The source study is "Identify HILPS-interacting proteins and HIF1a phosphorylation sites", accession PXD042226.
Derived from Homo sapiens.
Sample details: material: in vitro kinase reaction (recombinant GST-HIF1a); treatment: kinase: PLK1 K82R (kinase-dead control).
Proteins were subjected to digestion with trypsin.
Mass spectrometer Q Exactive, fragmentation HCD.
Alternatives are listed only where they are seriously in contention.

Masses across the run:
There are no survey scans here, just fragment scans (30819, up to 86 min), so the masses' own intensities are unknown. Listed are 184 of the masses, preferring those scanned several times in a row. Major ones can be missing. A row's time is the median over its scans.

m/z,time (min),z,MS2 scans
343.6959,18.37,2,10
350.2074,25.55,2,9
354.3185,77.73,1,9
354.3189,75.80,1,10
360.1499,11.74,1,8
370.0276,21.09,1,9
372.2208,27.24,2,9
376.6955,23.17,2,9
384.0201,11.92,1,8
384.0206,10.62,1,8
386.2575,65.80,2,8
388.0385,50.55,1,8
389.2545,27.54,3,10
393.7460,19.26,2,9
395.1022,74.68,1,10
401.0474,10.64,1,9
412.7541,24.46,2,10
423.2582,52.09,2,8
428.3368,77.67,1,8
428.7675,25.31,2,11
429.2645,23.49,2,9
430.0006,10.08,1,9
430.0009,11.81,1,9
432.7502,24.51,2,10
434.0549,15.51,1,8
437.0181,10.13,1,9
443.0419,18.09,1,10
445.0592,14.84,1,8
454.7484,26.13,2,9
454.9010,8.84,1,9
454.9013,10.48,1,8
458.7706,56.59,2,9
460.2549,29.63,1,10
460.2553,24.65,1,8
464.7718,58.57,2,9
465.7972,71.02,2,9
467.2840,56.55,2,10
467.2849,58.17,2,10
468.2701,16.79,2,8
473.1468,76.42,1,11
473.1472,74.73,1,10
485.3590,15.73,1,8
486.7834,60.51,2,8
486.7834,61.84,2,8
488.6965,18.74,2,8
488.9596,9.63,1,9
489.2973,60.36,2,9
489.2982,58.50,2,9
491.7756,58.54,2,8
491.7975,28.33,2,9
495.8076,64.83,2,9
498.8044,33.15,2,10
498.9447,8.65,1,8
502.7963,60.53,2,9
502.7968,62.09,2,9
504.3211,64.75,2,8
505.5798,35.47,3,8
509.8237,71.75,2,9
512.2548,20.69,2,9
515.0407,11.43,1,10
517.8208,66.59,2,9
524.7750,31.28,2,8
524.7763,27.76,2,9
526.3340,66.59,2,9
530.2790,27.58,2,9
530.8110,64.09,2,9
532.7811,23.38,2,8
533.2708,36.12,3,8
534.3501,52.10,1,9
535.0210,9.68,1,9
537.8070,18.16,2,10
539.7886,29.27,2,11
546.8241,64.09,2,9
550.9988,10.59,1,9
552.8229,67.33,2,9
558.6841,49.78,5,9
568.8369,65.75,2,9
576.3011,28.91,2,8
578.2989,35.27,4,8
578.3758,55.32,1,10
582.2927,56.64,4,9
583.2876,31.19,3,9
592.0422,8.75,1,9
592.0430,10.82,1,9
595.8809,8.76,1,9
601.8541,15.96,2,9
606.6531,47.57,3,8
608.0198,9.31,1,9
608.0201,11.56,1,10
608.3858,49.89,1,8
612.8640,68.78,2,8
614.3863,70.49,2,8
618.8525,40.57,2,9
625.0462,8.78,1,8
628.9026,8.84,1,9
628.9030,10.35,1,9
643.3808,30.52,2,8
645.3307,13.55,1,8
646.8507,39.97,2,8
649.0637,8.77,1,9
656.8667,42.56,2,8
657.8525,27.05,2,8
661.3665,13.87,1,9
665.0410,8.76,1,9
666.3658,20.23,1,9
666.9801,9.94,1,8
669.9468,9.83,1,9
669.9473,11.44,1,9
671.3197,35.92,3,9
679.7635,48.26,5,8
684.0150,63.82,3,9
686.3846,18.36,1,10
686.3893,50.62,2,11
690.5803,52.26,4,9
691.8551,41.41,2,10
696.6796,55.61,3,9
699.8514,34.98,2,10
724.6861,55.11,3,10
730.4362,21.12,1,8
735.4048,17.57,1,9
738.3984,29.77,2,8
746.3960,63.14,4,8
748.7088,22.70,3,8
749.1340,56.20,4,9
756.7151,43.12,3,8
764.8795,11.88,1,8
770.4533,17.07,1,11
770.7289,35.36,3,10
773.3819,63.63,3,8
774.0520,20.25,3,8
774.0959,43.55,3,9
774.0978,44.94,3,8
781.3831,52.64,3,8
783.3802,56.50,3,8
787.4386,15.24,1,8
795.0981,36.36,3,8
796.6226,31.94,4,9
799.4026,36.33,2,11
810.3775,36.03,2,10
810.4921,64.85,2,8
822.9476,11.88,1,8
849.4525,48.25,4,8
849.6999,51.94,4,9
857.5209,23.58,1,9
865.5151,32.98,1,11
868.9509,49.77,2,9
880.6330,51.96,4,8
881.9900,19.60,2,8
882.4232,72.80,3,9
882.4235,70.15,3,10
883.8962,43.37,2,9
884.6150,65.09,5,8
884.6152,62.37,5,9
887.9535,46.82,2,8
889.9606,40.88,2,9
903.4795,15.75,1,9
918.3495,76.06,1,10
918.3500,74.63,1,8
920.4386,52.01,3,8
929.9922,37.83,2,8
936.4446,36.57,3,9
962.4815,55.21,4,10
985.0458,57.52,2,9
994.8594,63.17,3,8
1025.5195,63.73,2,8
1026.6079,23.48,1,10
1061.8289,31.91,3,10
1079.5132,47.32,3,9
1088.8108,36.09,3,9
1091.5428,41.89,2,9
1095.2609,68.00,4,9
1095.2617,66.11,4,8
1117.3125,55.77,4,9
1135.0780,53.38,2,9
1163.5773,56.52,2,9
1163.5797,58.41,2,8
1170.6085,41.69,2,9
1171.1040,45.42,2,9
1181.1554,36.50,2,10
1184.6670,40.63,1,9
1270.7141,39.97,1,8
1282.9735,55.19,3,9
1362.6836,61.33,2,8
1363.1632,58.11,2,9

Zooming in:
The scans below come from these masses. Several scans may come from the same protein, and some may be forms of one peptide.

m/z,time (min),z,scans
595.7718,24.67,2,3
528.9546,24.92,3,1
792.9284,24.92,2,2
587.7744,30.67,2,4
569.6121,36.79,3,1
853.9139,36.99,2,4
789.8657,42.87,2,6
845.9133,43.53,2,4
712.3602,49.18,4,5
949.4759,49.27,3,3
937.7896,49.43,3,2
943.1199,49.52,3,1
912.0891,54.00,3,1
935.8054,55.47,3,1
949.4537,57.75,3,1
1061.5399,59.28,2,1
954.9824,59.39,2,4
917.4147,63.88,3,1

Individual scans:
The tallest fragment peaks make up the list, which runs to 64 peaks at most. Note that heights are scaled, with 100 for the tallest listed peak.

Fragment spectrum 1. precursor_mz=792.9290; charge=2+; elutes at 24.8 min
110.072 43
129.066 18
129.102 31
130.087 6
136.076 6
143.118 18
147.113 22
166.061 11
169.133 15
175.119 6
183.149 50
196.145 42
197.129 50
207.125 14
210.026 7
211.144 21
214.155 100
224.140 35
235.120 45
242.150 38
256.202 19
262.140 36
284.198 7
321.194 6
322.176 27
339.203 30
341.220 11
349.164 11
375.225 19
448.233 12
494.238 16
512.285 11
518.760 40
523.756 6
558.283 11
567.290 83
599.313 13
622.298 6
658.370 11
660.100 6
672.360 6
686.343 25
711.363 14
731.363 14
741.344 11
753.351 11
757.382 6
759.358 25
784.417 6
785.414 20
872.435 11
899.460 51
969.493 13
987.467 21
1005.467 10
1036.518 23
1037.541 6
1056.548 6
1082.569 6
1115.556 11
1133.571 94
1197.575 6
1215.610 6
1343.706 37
Proposed sequence: QLPLPHNVSSHLDK, probability 99%
Ions assigned: 147.11 is y1, 262.14 is y2, 375.23 is y3, 512.29 is y4, 599.31 is y5, 686.34 is y6, 785.41 is y7, 899.46 is y8, 1036.52 is y9, 518.76 is y9(2+), 1133.57 is y10, 567.29 is y10(2+), 1343.71 is y12, 672.36 is y12(2+), 242.15 is b2, 339.20 is b3, 129.10 is y1-H2O, 130.09 is y1-NH3, 1115.56 is y10-H2O, 558.28 is y10-H2O(2+), 224.14 is b2-H2O, 321.19 is b3-H2O, 322.18 is b3-NH3, 1056.55 is b10-NH3, 711.36 is b13-NH3(2+), 214.16 is a2, 784.42 is parent-NH3(2+), 183.15 is int. LP-CO, 207.13 is int. PH-CO, 211.14 is int. LP, 235.12 is int. PH, 349.16 is int. PHN, 448.23 is int. PHNV, 622.30 is int. PHNVSS, 658.37 is int. PLPHNV, 110.07 is imm H

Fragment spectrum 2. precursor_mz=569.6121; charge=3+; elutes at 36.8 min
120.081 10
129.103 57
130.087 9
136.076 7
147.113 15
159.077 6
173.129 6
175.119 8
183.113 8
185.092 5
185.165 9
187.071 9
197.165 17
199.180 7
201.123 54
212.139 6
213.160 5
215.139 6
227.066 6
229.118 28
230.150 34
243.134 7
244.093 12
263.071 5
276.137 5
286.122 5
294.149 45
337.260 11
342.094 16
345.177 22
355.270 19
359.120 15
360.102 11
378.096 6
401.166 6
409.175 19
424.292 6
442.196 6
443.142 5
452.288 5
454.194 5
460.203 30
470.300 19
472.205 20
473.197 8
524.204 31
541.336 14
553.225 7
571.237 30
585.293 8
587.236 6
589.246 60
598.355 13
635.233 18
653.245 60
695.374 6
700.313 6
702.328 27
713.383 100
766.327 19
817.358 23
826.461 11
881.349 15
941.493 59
Proposed sequence: KLLDAGDLDIEDDM[Oxidation]K, probability 99%
Ions assigned: 147.11 is y1, 294.15 is y2, 409.18 is y3, 524.20 is y4, 653.25 is y5, 766.33 is y6, 881.35 is y7, 355.27 is b3, 470.30 is b4, 541.34 is b5, 598.36 is b6, 713.38 is b7, 826.46 is b8, 941.49 is b9, 129.10 is y1-H2O, 130.09 is y1-NH3, 230.15 is y2-CH4SO, 276.14 is y2-H2O, 345.18 is y3-CH4SO, 460.20 is y4-CH4SO, 589.25 is y5-CH4SO, 635.23 is y5-H2O, 702.33 is y6-CH4SO, 817.36 is y7-CH4SO, 337.26 is b3-H2O, 452.29 is b4-H2O, 695.37 is b7-H2O, 159.08 is int. DA-CO, 187.07 is int. DA, 201.12 is int. LD-CO, 215.14 is int. IE-CO, 229.12 is int. LD, 243.13 is int. IE, 244.09 is int. DAG, 263.07 is int. DM[Oxidation], 342.09 is int. EDD-H2O, 359.12 is int. DAGD, 360.10 is int. EDD, 378.10 is int. DDM[Oxidation], 401.17 is int. GDLD

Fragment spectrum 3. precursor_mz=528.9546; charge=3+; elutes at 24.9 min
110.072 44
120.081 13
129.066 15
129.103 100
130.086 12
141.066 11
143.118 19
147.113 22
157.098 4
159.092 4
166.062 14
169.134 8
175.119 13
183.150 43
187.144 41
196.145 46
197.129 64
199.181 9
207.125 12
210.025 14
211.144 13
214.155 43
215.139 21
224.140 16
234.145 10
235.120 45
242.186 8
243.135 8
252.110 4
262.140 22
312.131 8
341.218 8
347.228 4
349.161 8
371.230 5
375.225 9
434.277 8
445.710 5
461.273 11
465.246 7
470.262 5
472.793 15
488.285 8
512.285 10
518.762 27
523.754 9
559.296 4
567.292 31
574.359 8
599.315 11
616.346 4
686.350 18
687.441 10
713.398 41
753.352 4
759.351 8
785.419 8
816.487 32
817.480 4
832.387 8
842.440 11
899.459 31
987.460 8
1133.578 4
Same neutral mass as scan 1, at another charge and at about the same time. Recurring here: scan 1's y4, y5, y6, y7, y8, y9(2+), y10 and y10(2+).
Proposed sequence: QLPLPHNVSSHLDK, probability 99%
Ions assigned: 147.11 is y1, 262.14 is y2, 375.23 is y3, 512.29 is y4, 599.32 is y5, 686.35 is y6, 785.42 is y7, 899.46 is y8, 518.76 is y9(2+), 1133.58 is y10, 567.29 is y10(2+), 129.10 is y1-H2O, 130.09 is y1-NH3, 224.14 is b2-H2O, 434.28 is b4-H2O, 214.16 is a2, 312.13 is int. SSH, 349.16 is int. PHN, 559.30 is int. PLPHN, 110.07 is imm H

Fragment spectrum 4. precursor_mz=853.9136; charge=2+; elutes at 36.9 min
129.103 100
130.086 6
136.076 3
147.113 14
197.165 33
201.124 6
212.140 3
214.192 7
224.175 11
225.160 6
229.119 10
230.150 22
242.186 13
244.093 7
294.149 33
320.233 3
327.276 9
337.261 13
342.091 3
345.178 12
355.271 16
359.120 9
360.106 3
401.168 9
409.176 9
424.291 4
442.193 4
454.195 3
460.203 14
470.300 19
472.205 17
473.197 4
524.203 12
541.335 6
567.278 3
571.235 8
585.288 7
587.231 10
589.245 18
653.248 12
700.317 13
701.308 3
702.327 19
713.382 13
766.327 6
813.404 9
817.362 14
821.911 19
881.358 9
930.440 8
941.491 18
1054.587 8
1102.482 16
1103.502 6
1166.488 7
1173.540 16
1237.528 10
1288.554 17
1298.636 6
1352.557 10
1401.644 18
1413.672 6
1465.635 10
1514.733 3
Same neutral mass as scan 2, at another charge and at about the same time. Shared peaks include that scan's b9, y1, y2, y3, y4, y5, y6 and y7.
Proposed sequence: KLLDAGDLDIEDDM[Oxidation]K, probability 99%
Ions assigned: 147.11 is y1, 294.15 is y2, 409.18 is y3, 524.20 is y4, 653.25 is y5, 766.33 is y6, 881.36 is y7, 1166.49 is y10, 1237.53 is y11, 1352.56 is y12, 1465.64 is y13, 242.19 is b2, 355.27 is b3, 470.30 is b4, 541.34 is b5, 713.38 is b7, 941.49 is b9, 1054.59 is b10, 1298.64 is b12, 1413.67 is b13, 129.10 is y1-H2O, 130.09 is y1-NH3, 230.15 is y2-CH4SO, 345.18 is y3-CH4SO, 460.20 is y4-CH4SO, 589.25 is y5-CH4SO, 702.33 is y6-CH4SO, 817.36 is y7-CH4SO, 930.44 is y8-CH4SO, 1288.55 is y12-CH4SO, 1401.64 is y13-CH4SO, 1514.73 is y14-CH4SO, 224.18 is b2-H2O, 225.16 is b2-NH3, 337.26 is b3-H2O, 214.19 is a2, 327.28 is a3, 821.91 is parent-CH4SO(2+), 244.09 is int. DAG, 342.09 is int. EDD-H2O, 359.12 is int. DAGD, 360.11 is int. EDD, 401.17 is int. GDLD

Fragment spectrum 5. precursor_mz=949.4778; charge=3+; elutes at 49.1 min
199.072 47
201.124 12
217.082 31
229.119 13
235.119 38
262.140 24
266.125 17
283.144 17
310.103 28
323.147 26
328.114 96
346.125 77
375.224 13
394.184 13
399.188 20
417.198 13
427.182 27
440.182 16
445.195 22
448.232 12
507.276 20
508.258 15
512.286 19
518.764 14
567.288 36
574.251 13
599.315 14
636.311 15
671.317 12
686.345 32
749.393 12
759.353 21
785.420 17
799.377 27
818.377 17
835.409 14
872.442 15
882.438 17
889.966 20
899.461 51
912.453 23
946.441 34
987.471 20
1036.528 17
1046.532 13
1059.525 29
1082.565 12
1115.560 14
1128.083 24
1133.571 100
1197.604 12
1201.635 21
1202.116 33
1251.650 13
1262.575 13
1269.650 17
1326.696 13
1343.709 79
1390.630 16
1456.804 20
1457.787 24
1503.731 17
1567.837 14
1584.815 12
Compared with scan 1, this peptide measures about 1261.57 Da heavier. The peaks in common include scan 1's y6, y7, y8, y9, y9(2+), y10, y10(2+) and y12. Moved by the same mass: that scan's b2 to 1503.73 (b12 here).
Proposed sequence: ESEVFYELAH[Carbamidomethyl]QLPLPHNVSSHLDK, probability 85% or ESEVFYE[Carbamidomethyl]LAHQLPLPHNVSSHLDK, probability 5%
Same sequence; the site is what is uncertain.
Ions assigned (best match): 262.14 is y2, 375.22 is y3, 512.29 is y4, 599.32 is y5, 686.35 is y6, 785.42 is y7, 899.46 is y8, 1036.53 is y9, 518.76 is y9(2+), 1133.57 is y10, 567.29 is y10(2+), 1343.71 is y12, 1456.80 is y13, 889.97 is y15(2+), 1128.08 is y19(2+), 1201.64 is y20(2+), 217.08 is b2, 346.13 is b3, 445.20 is b4, 1262.58 is b10, 1390.63 is b11, 1503.73 is b12, 882.44 is y8-NH3, 1115.56 is y10-H2O, 1326.70 is y12-NH3, 1567.84 is y14-NH3, 199.07 is b2-H2O, 328.11 is b3-H2O, 427.18 is b4-H2O, 574.25 is b5-H2O, 417.20 is a4, 201.12 is int. EV-CO, 229.12 is int. EV, 235.12 is int. PH, 266.13 is int. AH[Carbamidomethyl], 323.15 is int. H[Carbamidomethyl]Q, 394.18 is int. AH[Carbamidomethyl]Q, 440.18 is int. FYE, 448.23 is int. PHNV

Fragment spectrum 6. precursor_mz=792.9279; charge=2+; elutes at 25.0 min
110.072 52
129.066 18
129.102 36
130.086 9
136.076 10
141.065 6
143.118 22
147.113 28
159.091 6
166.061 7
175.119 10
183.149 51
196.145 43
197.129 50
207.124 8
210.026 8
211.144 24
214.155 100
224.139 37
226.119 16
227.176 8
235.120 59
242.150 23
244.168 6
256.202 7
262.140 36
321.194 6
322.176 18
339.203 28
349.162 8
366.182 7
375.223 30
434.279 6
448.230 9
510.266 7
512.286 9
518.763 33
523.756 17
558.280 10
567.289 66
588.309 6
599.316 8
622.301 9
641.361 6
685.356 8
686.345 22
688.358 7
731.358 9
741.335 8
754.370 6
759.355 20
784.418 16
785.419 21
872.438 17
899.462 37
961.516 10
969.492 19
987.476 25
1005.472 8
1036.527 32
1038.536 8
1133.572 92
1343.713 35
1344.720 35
Same neutral mass as scan 3, in a different charge state and at about the same time. Recurring here: that scan's y4, y5, y6, y7, y8, y9(2+), y10 and y10(2+).
Proposed sequence: QLPLPHNVSSHLDK, probability 99%
Ions assigned: 147.11 is y1, 262.14 is y2, 375.22 is y3, 512.29 is y4, 599.32 is y5, 686.35 is y6, 785.42 is y7, 899.46 is y8, 1036.53 is y9, 518.76 is y9(2+), 1133.57 is y10, 567.29 is y10(2+), 1343.71 is y12, 242.15 is b2, 339.20 is b3, 129.10 is y1-H2O, 130.09 is y1-NH3, 558.28 is y10-H2O(2+), 224.14 is b2-H2O, 321.19 is b3-H2O, 322.18 is b3-NH3, 434.28 is b4-H2O, 214.16 is a2, 784.42 is parent-NH3(2+), 183.15 is int. LP-CO, 207.12 is int. PH-CO, 211.14 is int. LP, 235.12 is int. PH, 349.16 is int. PHN, 448.23 is int. PHNV, 110.07 is imm H, 1344.72 is y12 iso1

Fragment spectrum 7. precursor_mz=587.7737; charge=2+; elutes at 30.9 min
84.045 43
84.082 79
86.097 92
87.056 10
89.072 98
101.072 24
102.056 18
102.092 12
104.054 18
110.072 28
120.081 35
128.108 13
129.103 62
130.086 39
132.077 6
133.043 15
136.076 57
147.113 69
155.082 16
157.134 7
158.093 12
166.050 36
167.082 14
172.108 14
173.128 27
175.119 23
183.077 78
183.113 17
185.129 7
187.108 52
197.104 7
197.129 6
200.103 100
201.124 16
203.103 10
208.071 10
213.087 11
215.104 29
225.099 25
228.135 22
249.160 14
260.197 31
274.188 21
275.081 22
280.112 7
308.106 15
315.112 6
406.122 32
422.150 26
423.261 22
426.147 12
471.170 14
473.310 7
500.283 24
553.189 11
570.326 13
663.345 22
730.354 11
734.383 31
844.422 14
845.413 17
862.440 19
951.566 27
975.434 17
Proposed sequence: AQMNC[Carbamidomethyl]FYLK, probability 99%
Ions assigned: 147.11 is y1, 260.20 is y2, 423.26 is y3, 570.33 is y4, 730.35 is y5, 975.43 is y7, 200.10 is b2, 129.10 is y1-H2O, 130.09 is y1-NH3, 183.08 is b2-NH3, 172.11 is a2, 406.12 is int. MNC[Carbamidomethyl], 422.15 is int. NC[Carbamidomethyl]F, 471.17 is int. C[Carbamidomethyl]FY, 553.19 is int. MNC[Carbamidomethyl]F, 84.05 is imm Q-NH3, 84.08 is imm K-NH3, 86.10 is imm L/I, 87.06 is imm N, 101.07 is imm Q, 104.05 is imm M, 120.08 is imm F, 133.04 is imm C(cam), 136.08 is imm Y
Probably mixed in: DVVQAYPEVR/2 at m/z 588.31, with 175.12 is y1, 215.10 is b2, 274.19 is y2, 500.28 is y4, 663.35 is y5, 734.38 is y6, 862.44 is y7

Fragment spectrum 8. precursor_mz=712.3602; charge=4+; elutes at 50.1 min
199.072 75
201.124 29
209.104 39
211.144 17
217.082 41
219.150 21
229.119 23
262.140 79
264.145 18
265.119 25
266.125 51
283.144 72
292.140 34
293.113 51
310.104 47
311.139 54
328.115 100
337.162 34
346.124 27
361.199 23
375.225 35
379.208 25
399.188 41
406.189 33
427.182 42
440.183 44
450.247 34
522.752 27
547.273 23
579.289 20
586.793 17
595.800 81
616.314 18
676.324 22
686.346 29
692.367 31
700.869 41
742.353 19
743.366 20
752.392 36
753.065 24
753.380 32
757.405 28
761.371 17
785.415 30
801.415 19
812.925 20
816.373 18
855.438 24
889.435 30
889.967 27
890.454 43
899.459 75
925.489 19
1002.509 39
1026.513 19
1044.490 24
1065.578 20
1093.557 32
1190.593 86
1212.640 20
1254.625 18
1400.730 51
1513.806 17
Same neutral mass as scan 5, in a different charge state. A modification may sit on another residue here, which would move the fragments between the two sites. The peaks in common include scan 5's b2, b3, y2, y3, y6, y7, y8 and y15(2+).
Proposed sequence: ESEVFYELAHQLPLPH[Carbamidomethyl]NVSSHLDK, probability 90%
Ions assigned: 262.14 is y2, 375.23 is y3, 686.35 is y6, 785.42 is y7, 899.46 is y8, 547.27 is y9(2+), 1190.59 is y10, 595.80 is y10(2+), 1400.73 is y12, 700.87 is y12(2+), 1513.81 is y13, 757.41 is y13(2+), 889.97 is y15(2+), 925.49 is y16(2+), 752.39 is y19(3+), 801.42 is y20(3+), 217.08 is b2, 346.12 is b3, 586.79 is y10-H2O(2+), 812.93 is y14-NH3(2+), 199.07 is b2-H2O, 328.12 is b3-H2O, 427.18 is b4-H2O, 201.12 is int. EV-CO, 209.10 is int. AH, 211.14 is int. LP, 229.12 is int. EV, 264.15 is int. PH[Carbamidomethyl]-CO, 265.12 is int. YE-CO, 266.13 is int. HQ, 283.14 is int. FY-CO, 292.14 is int. PH[Carbamidomethyl], 293.11 is int. YE, 311.14 is int. FY, 337.16 is int. AHQ, 379.21 is int. HQL, 440.18 is int. FYE, 450.25 is int. LAHQ

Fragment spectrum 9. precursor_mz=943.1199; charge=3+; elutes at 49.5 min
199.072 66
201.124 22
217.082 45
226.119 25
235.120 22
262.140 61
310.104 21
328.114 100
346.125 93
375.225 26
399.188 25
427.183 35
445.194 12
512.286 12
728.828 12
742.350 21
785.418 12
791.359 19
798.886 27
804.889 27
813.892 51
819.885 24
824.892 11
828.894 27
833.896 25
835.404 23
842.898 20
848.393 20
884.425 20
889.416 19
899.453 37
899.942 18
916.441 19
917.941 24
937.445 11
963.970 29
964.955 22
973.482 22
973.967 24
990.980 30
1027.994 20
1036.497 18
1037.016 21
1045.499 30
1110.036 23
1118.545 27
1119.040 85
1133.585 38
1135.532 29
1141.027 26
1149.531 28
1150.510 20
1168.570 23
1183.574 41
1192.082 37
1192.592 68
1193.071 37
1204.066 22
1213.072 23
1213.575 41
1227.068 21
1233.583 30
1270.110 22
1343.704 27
Compared with scan 5, this peptide measures about 19.07 Da lighter. Recurring here: scan 5's b3, b4, y2, y3, y4, y7, y8 and y12. Shifted by that mass, divided by the ion's charge: that scan's y19(2+) to 1118.55, y20(2+) to 1192.08.
Proposed sequence: ESEVFYELAHQLPLPHNVSSHLDK plus a calcium ion in place of two protons (+37.947 Da), site not determined, probability 90%
Ions assigned: 262.14 is y2, 375.23 is y3, 512.29 is y4, 785.42 is y7, 899.45 is y8, 1343.70 is y12, 1037.02 is y18(2+), 1118.55 is y19(2+), 1192.08 is y20(2+), 217.08 is b2, 346.13 is b3, 445.19 is b4, 964.96 is b16(2+), 1227.07 is b21(2+), 1110.04 is y19-NH3(2+), 1183.57 is y20-NH3(2+), 199.07 is b2-H2O, 328.11 is b3-H2O, 427.18 is b4-H2O, 1149.53 is b20-H2O(2+), 937.45 is parent-NH3(3+), 235.12 is int. PH, 1192.59 is y20(2+) iso1

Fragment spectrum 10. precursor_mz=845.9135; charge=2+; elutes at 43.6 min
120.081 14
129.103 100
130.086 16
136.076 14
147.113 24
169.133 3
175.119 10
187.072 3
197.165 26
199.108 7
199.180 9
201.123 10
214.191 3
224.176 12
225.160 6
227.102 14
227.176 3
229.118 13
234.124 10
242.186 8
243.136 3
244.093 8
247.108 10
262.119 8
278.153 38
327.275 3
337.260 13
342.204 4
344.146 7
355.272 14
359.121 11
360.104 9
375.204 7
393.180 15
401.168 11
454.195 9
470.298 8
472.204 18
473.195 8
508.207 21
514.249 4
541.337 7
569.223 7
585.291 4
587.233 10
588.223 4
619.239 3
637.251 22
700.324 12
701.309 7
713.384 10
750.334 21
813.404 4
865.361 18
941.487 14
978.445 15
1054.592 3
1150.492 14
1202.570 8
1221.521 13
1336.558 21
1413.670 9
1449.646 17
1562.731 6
Relative to scan 4, the neutral mass is about 16.00 Da lighter. Shared peaks include scan 4's b2, b3, b4, b5, b7, b9, b13 and y1. Shifted by that mass: scan 4's y2 to 278.15, y3 to 393.18, y4 to 508.21, y5 to 637.25, y6 to 750.33.
Proposed sequence: KLLDAGDLDIEDDMK, probability 99%
Ions assigned: 147.11 is y1, 278.15 is y2, 393.18 is y3, 508.21 is y4, 637.25 is y5, 750.33 is y6, 865.36 is y7, 978.45 is y8, 1150.49 is y10, 1221.52 is y11, 1336.56 is y12, 1449.65 is y13, 1562.73 is y14, 242.19 is b2, 355.27 is b3, 470.30 is b4, 541.34 is b5, 713.38 is b7, 941.49 is b9, 1413.67 is b13, 129.10 is y1-H2O, 130.09 is y1-NH3, 619.24 is y5-H2O, 224.18 is b2-H2O, 225.16 is b2-NH3, 337.26 is b3-H2O, 214.19 is a2, 327.28 is a3, 187.07 is int. DA, 199.18 is int. LL-CO, 201.12 is int. LD-CO, 227.18 is int. LL, 229.12 is int. LD, 243.14 is int. IE, 244.09 is int. DAG, 342.20 is int. LLD, 344.15 is int. DLD, 359.12 is int. DAGD, 360.10 is int. EDD, 401.17 is int. GDLD

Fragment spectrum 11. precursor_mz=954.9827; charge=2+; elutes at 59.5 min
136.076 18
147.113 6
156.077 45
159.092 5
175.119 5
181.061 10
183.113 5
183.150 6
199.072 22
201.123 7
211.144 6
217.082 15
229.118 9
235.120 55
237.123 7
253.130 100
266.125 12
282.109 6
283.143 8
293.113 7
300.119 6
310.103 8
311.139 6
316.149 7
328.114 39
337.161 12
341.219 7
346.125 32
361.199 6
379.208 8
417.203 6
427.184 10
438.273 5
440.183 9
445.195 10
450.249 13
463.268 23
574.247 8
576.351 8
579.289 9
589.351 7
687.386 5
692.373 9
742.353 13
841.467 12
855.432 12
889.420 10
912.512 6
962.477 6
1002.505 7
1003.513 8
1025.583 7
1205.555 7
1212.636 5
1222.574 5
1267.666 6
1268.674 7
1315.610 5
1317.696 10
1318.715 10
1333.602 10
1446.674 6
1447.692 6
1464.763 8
Compared with scan 5, this peptide measures about 937.46 Da lighter. The peaks in common include that scan's b2, b3 and b4.
Proposed sequence: ESEVFYELAHQLPLPH, probability 99%
Ions assigned: 156.08 is y1, 253.13 is y2, 463.27 is y4, 576.35 is y5, 841.47 is y7, 912.51 is y8, 1025.58 is y9, 1317.70 is y11, 1464.76 is y12, 217.08 is b2, 346.13 is b3, 445.20 is b4, 1205.56 is b10, 1333.60 is b11, 1446.67 is b12, 235.12 is y2-H2O, 687.39 is y6-NH3, 199.07 is b2-H2O, 328.11 is b3-H2O, 427.18 is b4-H2O, 574.25 is b5-H2O, 1315.61 is b11-H2O, 183.15 is int. LP-CO, 201.12 is int. EV-CO, 211.14 is int. LP, 229.12 is int. EV, 266.13 is int. HQ, 283.14 is int. FY-CO, 293.11 is int. YE, 311.14 is int. FY, 316.15 is int. SEV, 337.16 is int. AHQ, 379.21 is int. HQL, 440.18 is int. FYE, 450.25 is int. LAHQ, 136.08 is imm Y

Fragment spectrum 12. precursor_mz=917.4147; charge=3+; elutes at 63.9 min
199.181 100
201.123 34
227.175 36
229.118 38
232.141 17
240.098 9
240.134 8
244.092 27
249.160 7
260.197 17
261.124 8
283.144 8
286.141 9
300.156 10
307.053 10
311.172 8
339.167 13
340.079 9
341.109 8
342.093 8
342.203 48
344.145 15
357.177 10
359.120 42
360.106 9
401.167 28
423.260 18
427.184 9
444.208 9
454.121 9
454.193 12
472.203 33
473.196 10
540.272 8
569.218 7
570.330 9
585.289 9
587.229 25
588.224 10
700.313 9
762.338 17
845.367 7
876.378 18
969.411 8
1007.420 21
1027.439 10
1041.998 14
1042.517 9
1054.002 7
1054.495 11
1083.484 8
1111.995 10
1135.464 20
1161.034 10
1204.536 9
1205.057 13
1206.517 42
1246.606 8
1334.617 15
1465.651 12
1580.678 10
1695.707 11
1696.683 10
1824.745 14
Compared with scan 7, this peptide measures about 1575.69 Da heavier. Shared peaks include that scan's y2, y3 and y4.
Proposed sequence: LLDAGDLDIEDDM[Oxidation]KAQM[Oxidation]NC[Carbamidomethyl]FYLK, probability 99%
Ions assigned: 260.20 is y2, 423.26 is y3, 570.33 is y4, 1465.65 is y11, 1580.68 is y12, 1695.71 is y13, 1824.75 is y14, 969.41 is y15(2+), 1083.48 is y17(2+), 227.18 is b2, 342.20 is b3, 585.29 is b6, 357.18 is y5-NH3(2+), 199.18 is a2, 244.09 is int. DAG, 286.14 is int. GDL, 300.16 is int. LDA, 342.09 is int. EDD-H2O, 344.15 is int. DLD, 359.12 is int. DAGD, 360.11 is int. EDD, 401.17 is int. GDLD

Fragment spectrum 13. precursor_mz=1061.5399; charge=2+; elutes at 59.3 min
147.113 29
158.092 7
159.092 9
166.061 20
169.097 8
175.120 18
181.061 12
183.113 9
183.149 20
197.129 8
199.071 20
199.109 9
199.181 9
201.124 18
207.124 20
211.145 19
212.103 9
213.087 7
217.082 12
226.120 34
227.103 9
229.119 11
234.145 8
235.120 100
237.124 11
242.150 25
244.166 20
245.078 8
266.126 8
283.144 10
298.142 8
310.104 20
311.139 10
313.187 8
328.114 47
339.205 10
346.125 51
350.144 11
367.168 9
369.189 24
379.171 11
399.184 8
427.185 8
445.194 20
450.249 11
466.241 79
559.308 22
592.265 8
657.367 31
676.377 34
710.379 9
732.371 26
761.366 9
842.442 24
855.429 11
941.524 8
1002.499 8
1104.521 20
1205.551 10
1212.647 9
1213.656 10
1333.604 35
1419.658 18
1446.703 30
Against scan 11, the neutral mass is about 213.11 Da heavier. Shared peaks include scan 11's b2, b3, b4, b10, b11 and b12. Moved by the same mass: scan 11's y1 to 369.19 (y3 here), y2 to 466.24 (y4 here), y4 to 676.38 (y6 here).
Proposed sequence: ESEVFYELAHQLPLPHNV, probability 99%
Ions assigned: 369.19 is y3, 466.24 is y4, 676.38 is y6, 217.08 is b2, 346.13 is b3, 445.19 is b4, 592.27 is b5, 1205.55 is b10, 1333.60 is b11, 1446.70 is b12, 199.07 is b2-H2O, 328.11 is b3-H2O, 427.19 is b4-H2O, 339.21 is int. QLP, 450.25 is int. LAHQ

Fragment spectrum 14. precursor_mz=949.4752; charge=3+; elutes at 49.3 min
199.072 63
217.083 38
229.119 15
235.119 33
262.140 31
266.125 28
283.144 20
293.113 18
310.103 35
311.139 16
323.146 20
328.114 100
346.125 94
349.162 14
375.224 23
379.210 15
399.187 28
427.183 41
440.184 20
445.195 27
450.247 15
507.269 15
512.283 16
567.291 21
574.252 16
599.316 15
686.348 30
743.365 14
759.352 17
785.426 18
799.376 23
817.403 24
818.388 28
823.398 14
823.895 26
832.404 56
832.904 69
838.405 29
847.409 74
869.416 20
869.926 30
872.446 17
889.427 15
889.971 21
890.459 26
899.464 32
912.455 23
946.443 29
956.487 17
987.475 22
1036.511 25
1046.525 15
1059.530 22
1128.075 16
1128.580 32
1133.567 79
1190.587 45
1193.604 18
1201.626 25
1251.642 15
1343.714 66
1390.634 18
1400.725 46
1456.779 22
The same precursor as scan 5 and at about the same time. Shared peaks include scan 5's y9, y10, y10(2+), y12, y13, y15(2+), y19(2+) and y20(2+).
Proposed sequence: ESEVFYELAH[Carbamidomethyl]QLPLPHNVSSHLDK, probability 70% or something else, probability 30%
Ions assigned: 262.14 is y2, 375.22 is y3, 512.28 is y4, 599.32 is y5, 686.35 is y6, 785.43 is y7, 899.46 is y8, 1036.51 is y9, 1133.57 is y10, 567.29 is y10(2+), 1343.71 is y12, 1456.78 is y13, 889.97 is y15(2+), 1128.08 is y19(2+), 1201.63 is y20(2+), 217.08 is b2, 346.13 is b3, 445.20 is b4, 1390.63 is b11, 199.07 is b2-H2O, 328.11 is b3-H2O, 427.18 is b4-H2O, 574.25 is b5-H2O, 743.37 is b12-H2O(2+), 229.12 is int. EV, 235.12 is int. PH, 266.13 is int. AH[Carbamidomethyl], 283.14 is int. FY-CO, 293.11 is int. YE, 311.14 is int. FY, 323.15 is int. H[Carbamidomethyl]Q, 349.16 is int. PHN, 379.21 is int. LAH[Carbamidomethyl], 440.18 is int. FYE, 507.27 is int. LAH[Carbamidomethyl]Q, 1128.58 is y19(2+) iso1

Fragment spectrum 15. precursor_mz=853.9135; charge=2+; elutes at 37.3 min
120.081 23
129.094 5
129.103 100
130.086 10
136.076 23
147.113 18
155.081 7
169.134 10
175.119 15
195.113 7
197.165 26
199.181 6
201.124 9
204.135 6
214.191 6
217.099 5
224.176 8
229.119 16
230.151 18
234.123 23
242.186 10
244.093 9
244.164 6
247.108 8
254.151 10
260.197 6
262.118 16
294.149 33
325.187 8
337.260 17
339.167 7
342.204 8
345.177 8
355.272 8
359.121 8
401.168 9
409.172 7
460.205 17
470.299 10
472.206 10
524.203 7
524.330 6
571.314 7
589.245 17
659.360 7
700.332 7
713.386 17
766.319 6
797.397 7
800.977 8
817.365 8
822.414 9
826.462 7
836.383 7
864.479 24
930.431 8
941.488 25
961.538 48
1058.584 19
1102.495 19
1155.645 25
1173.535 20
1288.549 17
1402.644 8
Same precursor as scan 4 and at about the same time. The peaks in common include scan 4's b4, b7, b9, y1, y2, y3, y4 and y6.
Proposed sequence: KLLDAGDLDIEDDM[Oxidation]K, probability 99%
Ions assigned: 147.11 is y1, 294.15 is y2, 409.17 is y3, 524.20 is y4, 766.32 is y6, 242.19 is b2, 355.27 is b3, 470.30 is b4, 713.39 is b7, 826.46 is b8, 941.49 is b9, 129.10 is y1-H2O, 130.09 is y1-NH3, 230.15 is y2-CH4SO, 345.18 is y3-CH4SO, 460.21 is y4-CH4SO, 589.25 is y5-CH4SO, 1102.50 is y10-CH4SO, 1173.54 is y11-CH4SO, 1288.55 is y12-CH4SO, 224.18 is b2-H2O, 337.26 is b3-H2O, 214.19 is a2, 244.09 is int. DAG, 342.20 is int. LLD, 359.12 is int. DAGD, 401.17 is int. GDLD

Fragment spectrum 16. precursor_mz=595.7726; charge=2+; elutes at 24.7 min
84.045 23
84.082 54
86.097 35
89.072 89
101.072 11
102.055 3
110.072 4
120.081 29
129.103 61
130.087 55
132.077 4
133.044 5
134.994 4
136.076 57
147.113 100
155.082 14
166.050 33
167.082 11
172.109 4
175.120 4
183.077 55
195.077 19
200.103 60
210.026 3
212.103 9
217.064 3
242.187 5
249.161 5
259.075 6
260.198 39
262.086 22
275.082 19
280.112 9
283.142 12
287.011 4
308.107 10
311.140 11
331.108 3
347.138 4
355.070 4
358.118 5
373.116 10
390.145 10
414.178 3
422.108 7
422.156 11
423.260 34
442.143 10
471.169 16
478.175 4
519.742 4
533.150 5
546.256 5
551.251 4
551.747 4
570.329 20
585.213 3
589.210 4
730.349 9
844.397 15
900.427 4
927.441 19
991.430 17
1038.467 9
Against scan 7, this peptide measures about 16.00 Da heavier. The peaks in common include scan 7's b2, y1, y2, y3 and y4. Moved by the same mass: that scan's y7 to 991.43.
Proposed sequence: AQM[Oxidation]NC[Carbamidomethyl]FYLK, probability 99%
Ions assigned: 147.11 is y1, 260.20 is y2, 423.26 is y3, 570.33 is y4, 844.40 is y6, 991.43 is y7, 200.10 is b2, 347.14 is b3, 129.10 is y1-H2O, 130.09 is y1-NH3, 242.19 is y2-H2O, 927.44 is y7-CH4SO, 183.08 is b2-NH3, 283.14 is b3-CH4SO, 172.11 is a2, 262.09 is int. M[Oxidation]N, 275.08 is int. NC[Carbamidomethyl], 280.11 is int. C[Carbamidomethyl]F-CO, 308.11 is int. C[Carbamidomethyl]F, 311.14 is int. FY, 390.15 is int. QM[Oxidation]N, 471.17 is int. C[Carbamidomethyl]FY, 585.21 is int. NC[Carbamidomethyl]FY, 84.05 is imm Q-NH3, 84.08 is imm K-NH3, 86.10 is imm L/I, 101.07 is imm Q, 120.08 is imm F, 133.04 is imm C(cam), 136.08 is imm Y

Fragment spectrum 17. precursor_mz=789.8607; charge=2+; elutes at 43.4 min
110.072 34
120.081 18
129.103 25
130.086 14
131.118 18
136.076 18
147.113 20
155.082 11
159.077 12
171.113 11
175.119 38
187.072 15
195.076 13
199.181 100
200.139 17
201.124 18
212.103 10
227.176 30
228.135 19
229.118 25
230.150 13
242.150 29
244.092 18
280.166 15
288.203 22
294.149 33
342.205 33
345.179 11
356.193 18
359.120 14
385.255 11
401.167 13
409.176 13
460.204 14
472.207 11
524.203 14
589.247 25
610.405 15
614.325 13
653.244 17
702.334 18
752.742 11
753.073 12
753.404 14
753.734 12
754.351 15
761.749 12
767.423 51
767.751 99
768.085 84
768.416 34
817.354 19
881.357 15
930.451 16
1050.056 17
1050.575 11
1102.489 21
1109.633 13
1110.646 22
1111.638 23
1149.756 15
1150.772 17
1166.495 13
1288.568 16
Compared with scan 15, the neutral mass is about 128.11 Da lighter. The peaks in common include scan 15's y1, y2, y3 and y4.
Proposed sequence: LLDAGDLDIEDDM[Oxidation]K, probability 90%
Ions assigned: 147.11 is y1, 294.15 is y2, 409.18 is y3, 524.20 is y4, 653.24 is y5, 881.36 is y7, 1166.50 is y10, 227.18 is b2, 342.21 is b3, 129.10 is y1-H2O, 130.09 is y1-NH3, 230.15 is y2-CH4SO, 345.18 is y3-CH4SO, 460.20 is y4-CH4SO, 589.25 is y5-CH4SO, 702.33 is y6-CH4SO, 817.35 is y7-CH4SO, 1102.49 is y10-CH4SO, 199.18 is a2, 244.09 is int. DAG, 359.12 is int. DAGD, 401.17 is int. GDLD

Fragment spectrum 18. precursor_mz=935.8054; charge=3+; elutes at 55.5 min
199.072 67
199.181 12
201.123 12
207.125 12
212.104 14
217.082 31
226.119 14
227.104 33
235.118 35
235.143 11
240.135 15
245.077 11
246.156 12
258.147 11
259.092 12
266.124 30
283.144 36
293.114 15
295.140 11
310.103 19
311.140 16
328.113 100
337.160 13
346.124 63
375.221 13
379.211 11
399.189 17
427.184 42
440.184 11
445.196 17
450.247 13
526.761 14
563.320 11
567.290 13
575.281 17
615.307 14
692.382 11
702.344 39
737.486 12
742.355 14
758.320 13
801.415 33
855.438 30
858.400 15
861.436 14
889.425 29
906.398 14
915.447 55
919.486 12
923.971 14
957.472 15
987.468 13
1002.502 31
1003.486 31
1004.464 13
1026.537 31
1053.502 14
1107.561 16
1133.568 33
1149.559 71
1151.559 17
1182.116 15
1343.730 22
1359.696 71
Compared with scan 5, the neutral mass is about 41.02 Da lighter. Recurring here: scan 5's b2, b3, b4 and y3. Moved by the same mass, divided by the ion's charge: scan 5's y19(2+) to 1107.56.
Proposed sequence: ESEVFYELAHQLPLPHNVSSH[Oxidation]LDK, probability 70% or something else, probability 30%
Ions assigned: 375.22 is y3, 615.31 is y5, 702.34 is y6, 801.42 is y7, 915.45 is y8, 526.76 is y9(2+), 1149.56 is y10, 575.28 is y10(2+), 1359.70 is y12, 1107.56 is y19(2+), 217.08 is b2, 346.12 is b3, 445.20 is b4, 199.07 is b2-H2O, 328.11 is b3-H2O, 427.18 is b4-H2O, 207.13 is int. PH-CO, 235.12 is int. PH, 266.12 is int. HQ, 283.14 is int. FY-CO, 293.11 is int. YE, 311.14 is int. FY, 337.16 is int. AHQ, 379.21 is int. HQL, 450.25 is int. LAHQ

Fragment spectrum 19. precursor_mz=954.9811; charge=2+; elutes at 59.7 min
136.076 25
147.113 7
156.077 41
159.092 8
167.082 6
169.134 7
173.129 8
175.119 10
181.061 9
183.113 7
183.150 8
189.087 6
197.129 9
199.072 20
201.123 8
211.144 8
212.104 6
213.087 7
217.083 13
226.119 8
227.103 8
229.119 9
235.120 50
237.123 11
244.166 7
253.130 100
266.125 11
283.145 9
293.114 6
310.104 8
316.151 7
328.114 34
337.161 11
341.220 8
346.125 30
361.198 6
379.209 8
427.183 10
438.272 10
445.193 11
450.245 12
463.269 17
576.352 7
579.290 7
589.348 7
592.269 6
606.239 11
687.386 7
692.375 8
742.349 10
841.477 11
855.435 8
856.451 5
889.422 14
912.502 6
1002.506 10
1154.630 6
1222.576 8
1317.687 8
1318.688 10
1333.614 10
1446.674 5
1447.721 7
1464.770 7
Same precursor as scan 11 and at about the same time. Recurring here: scan 11's y1, y2, y4, y5, y7, y8, y11 and y12.
Proposed sequence: ESEVFYELAHQLPLPH, probability 99%
Ions assigned: 156.08 is y1, 253.13 is y2, 463.27 is y4, 576.35 is y5, 841.48 is y7, 912.50 is y8, 1154.63 is y10, 1317.69 is y11, 1464.77 is y12, 217.08 is b2, 346.13 is b3, 445.19 is b4, 592.27 is b5, 1333.61 is b11, 1446.67 is b12, 235.12 is y2-H2O, 687.39 is y6-NH3, 1447.72 is y12-NH3, 199.07 is b2-H2O, 328.11 is b3-H2O, 427.18 is b4-H2O, 189.09 is a2, 183.15 is int. LP-CO, 201.12 is int. EV-CO, 211.14 is int. LP, 229.12 is int. EV, 266.13 is int. HQ, 293.11 is int. YE, 316.15 is int. SEV, 337.16 is int. AHQ, 379.21 is int. HQL, 450.25 is int. LAHQ, 136.08 is imm Y, 1318.69 is y11 iso1

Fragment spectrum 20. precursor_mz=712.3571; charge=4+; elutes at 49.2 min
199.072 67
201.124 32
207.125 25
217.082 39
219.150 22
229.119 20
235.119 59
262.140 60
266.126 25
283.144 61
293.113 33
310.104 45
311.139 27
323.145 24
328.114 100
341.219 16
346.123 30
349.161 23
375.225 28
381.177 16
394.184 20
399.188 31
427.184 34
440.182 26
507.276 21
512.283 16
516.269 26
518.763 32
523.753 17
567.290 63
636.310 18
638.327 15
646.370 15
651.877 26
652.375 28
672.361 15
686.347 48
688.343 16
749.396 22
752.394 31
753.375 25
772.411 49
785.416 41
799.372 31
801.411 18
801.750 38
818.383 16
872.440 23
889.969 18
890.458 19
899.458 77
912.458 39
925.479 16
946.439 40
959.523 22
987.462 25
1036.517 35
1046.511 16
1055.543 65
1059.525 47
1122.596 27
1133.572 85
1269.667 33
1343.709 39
The same neutral mass as scan 5, in a different charge state and at about the same time. Shared peaks include that scan's y7, y8, y9, y9(2+), y10, y10(2+), y12 and y15(2+).
Proposed sequence: ESEVFYELAH[Carbamidomethyl]QLPLPHNVSSHLDK, probability 70% or something else, probability 30%
Ions assigned: 262.14 is y2, 375.23 is y3, 512.28 is y4, 686.35 is y6, 785.42 is y7, 899.46 is y8, 1036.52 is y9, 518.76 is y9(2+), 1133.57 is y10, 567.29 is y10(2+), 1343.71 is y12, 672.36 is y12(2+), 889.97 is y15(2+), 925.48 is y16(2+), 752.39 is y19(3+), 801.41 is y20(3+), 217.08 is b2, 346.12 is b3, 199.07 is b2-H2O, 328.11 is b3-H2O, 427.18 is b4-H2O, 201.12 is int. EV-CO, 207.13 is int. PH-CO, 229.12 is int. EV, 235.12 is int. PH, 266.13 is int. AH[Carbamidomethyl], 283.14 is int. FY-CO, 293.11 is int. YE, 311.14 is int. FY, 323.15 is int. H[Carbamidomethyl]Q, 349.16 is int. PHN, 394.18 is int. AH[Carbamidomethyl]Q, 440.18 is int. FYE, 801.75 is y20(3+) iso1

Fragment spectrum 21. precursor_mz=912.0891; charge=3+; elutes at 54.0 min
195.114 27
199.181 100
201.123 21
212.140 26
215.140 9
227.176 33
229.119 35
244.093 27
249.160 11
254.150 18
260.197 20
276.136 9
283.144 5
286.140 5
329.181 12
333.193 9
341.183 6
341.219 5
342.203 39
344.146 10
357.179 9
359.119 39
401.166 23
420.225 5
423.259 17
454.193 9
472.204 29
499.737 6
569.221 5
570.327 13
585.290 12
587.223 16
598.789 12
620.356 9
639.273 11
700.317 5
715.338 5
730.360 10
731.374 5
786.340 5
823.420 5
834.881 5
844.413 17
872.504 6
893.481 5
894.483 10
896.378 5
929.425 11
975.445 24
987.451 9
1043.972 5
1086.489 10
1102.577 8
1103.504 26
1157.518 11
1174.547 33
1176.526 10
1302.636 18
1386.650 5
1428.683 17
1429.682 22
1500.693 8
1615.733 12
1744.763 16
Against scan 12, the neutral mass is about 15.98 Da lighter. The peaks in common include scan 12's b2, b3, b6, y2, y3 and y4.
Proposed sequence: LLDAGDLDIEDDM[Oxidation]KAQMNC[Carbamidomethyl]FYLK, probability 99%
Ions assigned: 260.20 is y2, 423.26 is y3, 570.33 is y4, 730.36 is y5, 975.45 is y7, 1103.50 is y8, 1174.55 is y9, 1302.64 is y10, 227.18 is b2, 342.20 is b3, 585.29 is b6, 1157.52 is y9-NH3, 1500.69 is y12-CH4SO, 1615.73 is y13-CH4SO, 1744.76 is y14-CH4SO, 896.38 is y14-NH3(2+), 199.18 is a2, 201.12 is int. LD-CO, 229.12 is int. LD, 244.09 is int. DAG, 276.14 is int. M[Oxidation]K, 286.14 is int. GDL, 344.15 is int. DLD, 357.18 is int. LDAG, 359.12 is int. DAGD, 401.17 is int. GDLD

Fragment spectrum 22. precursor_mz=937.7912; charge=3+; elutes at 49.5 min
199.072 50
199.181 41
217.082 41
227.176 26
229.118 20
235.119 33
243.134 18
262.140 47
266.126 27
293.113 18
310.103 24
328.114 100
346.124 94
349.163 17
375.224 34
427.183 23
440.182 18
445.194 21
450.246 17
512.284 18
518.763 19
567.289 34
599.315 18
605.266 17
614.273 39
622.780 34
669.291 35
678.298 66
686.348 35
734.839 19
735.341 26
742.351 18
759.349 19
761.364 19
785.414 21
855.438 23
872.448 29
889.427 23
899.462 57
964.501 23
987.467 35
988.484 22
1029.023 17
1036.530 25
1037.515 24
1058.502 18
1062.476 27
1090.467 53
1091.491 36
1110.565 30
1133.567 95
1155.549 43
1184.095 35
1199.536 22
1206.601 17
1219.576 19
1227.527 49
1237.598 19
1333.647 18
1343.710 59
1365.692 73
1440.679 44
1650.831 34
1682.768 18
Relative to scan 5, this peptide measures about 35.06 Da lighter. Recurring here: that scan's y5, y6, y7, y8, y9(2+), y10, y10(2+) and y12. Shifted by that mass, divided by the ion's charge: that scan's b10 to 1227.53, y19(2+) to 1110.57, y20(2+) to 1184.10.
Proposed sequence: ESEVFYELAHQLPLPHNVSSHLDK, carrying a sodium ion in place of a proton (+21.982 Da) at an undetermined site, probability 90%
Ions assigned: 262.14 is y2, 375.22 is y3, 512.28 is y4, 599.32 is y5, 686.35 is y6, 785.41 is y7, 899.46 is y8, 518.76 is y9(2+), 1133.57 is y10, 567.29 is y10(2+), 1343.71 is y12, 1029.02 is y18(2+), 1110.57 is y19(2+), 1184.10 is y20(2+), 217.08 is b2, 346.12 is b3, 445.19 is b4, 1090.47 is b9, 1227.53 is b10, 614.27 is b10(2+), 678.30 is b11(2+), 734.84 is b12(2+), 199.07 is b2-H2O, 328.11 is b3-H2O, 427.18 is b4-H2O, 605.27 is b10-H2O(2+), 669.29 is b11-H2O(2+), 1062.48 is a9, 1199.54 is a10, 229.12 is int. EV, 235.12 is int. PH, 266.13 is int. HQ, 349.16 is int. PHN, 450.25 is int. LAHQ, 735.34 is b12(2+) iso1

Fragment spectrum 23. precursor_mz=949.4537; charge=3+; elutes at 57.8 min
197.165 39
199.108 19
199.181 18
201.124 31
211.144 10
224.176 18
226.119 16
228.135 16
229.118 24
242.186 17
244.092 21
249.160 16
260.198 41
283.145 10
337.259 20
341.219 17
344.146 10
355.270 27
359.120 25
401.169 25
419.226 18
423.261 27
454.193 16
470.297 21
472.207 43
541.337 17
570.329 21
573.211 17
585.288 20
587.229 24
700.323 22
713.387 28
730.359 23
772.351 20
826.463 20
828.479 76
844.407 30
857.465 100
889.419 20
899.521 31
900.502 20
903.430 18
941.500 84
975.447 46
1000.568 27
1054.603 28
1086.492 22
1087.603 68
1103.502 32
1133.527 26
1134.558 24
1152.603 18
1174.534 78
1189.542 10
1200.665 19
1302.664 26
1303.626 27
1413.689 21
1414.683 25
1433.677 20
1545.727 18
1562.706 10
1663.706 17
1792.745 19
Relative to scan 10, the neutral mass is about 1155.53 Da heavier. Recurring here: that scan's b2, b3, b4, b5, b7, b9 and b13. Moved by the same mass: scan 10's y2 to 1433.68 (y11 here), y4 to 1663.71 (y13 here), y5 to 1792.75 (y14 here).
Proposed sequence: KLLDAGDLDIEDDMKAQMNC[Carbamidomethyl]FYLK, probability 99%
Ions assigned: 260.20 is y2, 423.26 is y3, 570.33 is y4, 730.36 is y5, 844.41 is y6, 975.45 is y7, 1103.50 is y8, 1174.53 is y9, 1433.68 is y11, 1663.71 is y13, 1792.75 is y14, 242.19 is b2, 355.27 is b3, 470.30 is b4, 541.34 is b5, 713.39 is b7, 826.46 is b8, 941.50 is b9, 1413.69 is b13, 1086.49 is y8-NH3, 224.18 is b2-H2O, 337.26 is b3-H2O, 244.09 is int. DAG, 344.15 is int. DLD, 359.12 is int. DAGD, 401.17 is int. GDLD, 1414.68 is b13 iso1

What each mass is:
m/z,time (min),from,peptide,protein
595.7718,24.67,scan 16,AQM[Oxidation]NC[Carbamidomethyl]FYLK,HIF1A
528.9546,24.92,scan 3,QLPLPHNVSSHLDK,HIF1A
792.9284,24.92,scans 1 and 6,QLPLPHNVSSHLDK,HIF1A
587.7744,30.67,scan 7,AQMNC[Carbamidomethyl]FYLK,HIF1A
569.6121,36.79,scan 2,KLLDAGDLDIEDDM[Oxidation]K,HIF1A
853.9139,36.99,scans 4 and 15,KLLDAGDLDIEDDM[Oxidation]K,HIF1A
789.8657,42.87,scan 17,LLDAGDLDIEDDM[Oxidation]K,HIF1A
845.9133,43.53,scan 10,KLLDAGDLDIEDDMK,HIF1A
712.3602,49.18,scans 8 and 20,ESEVFYELAHQLPLPH[Carbamidomethyl]NVSSHLDK,HIF1A
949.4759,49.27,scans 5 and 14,ESEVFYELAH[Carbamidomethyl]QLPLPHNVSSHLDK (site uncertain),HIF1A
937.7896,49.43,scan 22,ESEVFYELAHQLPLPHNVSSHLDK with a sodium ion in place of a proton (+21.982 Da); the site is not settled,HIF1A
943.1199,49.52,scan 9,"ESEVFYELAHQLPLPHNVSSHLDK, carrying a calcium ion in place of two protons (+37.947 Da) at an undetermined site",HIF1A
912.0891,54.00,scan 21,LLDAGDLDIEDDM[Oxidation]KAQMNC[Carbamidomethyl]FYLK,HIF1A
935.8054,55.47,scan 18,ESEVFYELAHQLPLPHNVSSH[Oxidation]LDK (uncertain),"HIF1A, if the peptide is right"
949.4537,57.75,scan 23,KLLDAGDLDIEDDMKAQMNC[Carbamidomethyl]FYLK,HIF1A
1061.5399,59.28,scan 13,ESEVFYELAHQLPLPHNV,HIF1A
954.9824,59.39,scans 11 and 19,ESEVFYELAHQLPLPH,HIF1A
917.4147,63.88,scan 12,LLDAGDLDIEDDM[Oxidation]KAQM[Oxidation]NC[Carbamidomethyl]FYLK,HIF1A

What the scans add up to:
- Scans 1, 2, 3, 4, 5, 6, 7, 8, 9, 10, 11, 12, 13, 15, 16, 17, 19, 21, 22 and 23: 9 peptides of Hypoxia-inducible factor 1-alpha (HIF1A, Q16665). These scans cover residues 33-56 and 71-94 of its 826 residues. Scans 14, 18 and 20 may belong here too.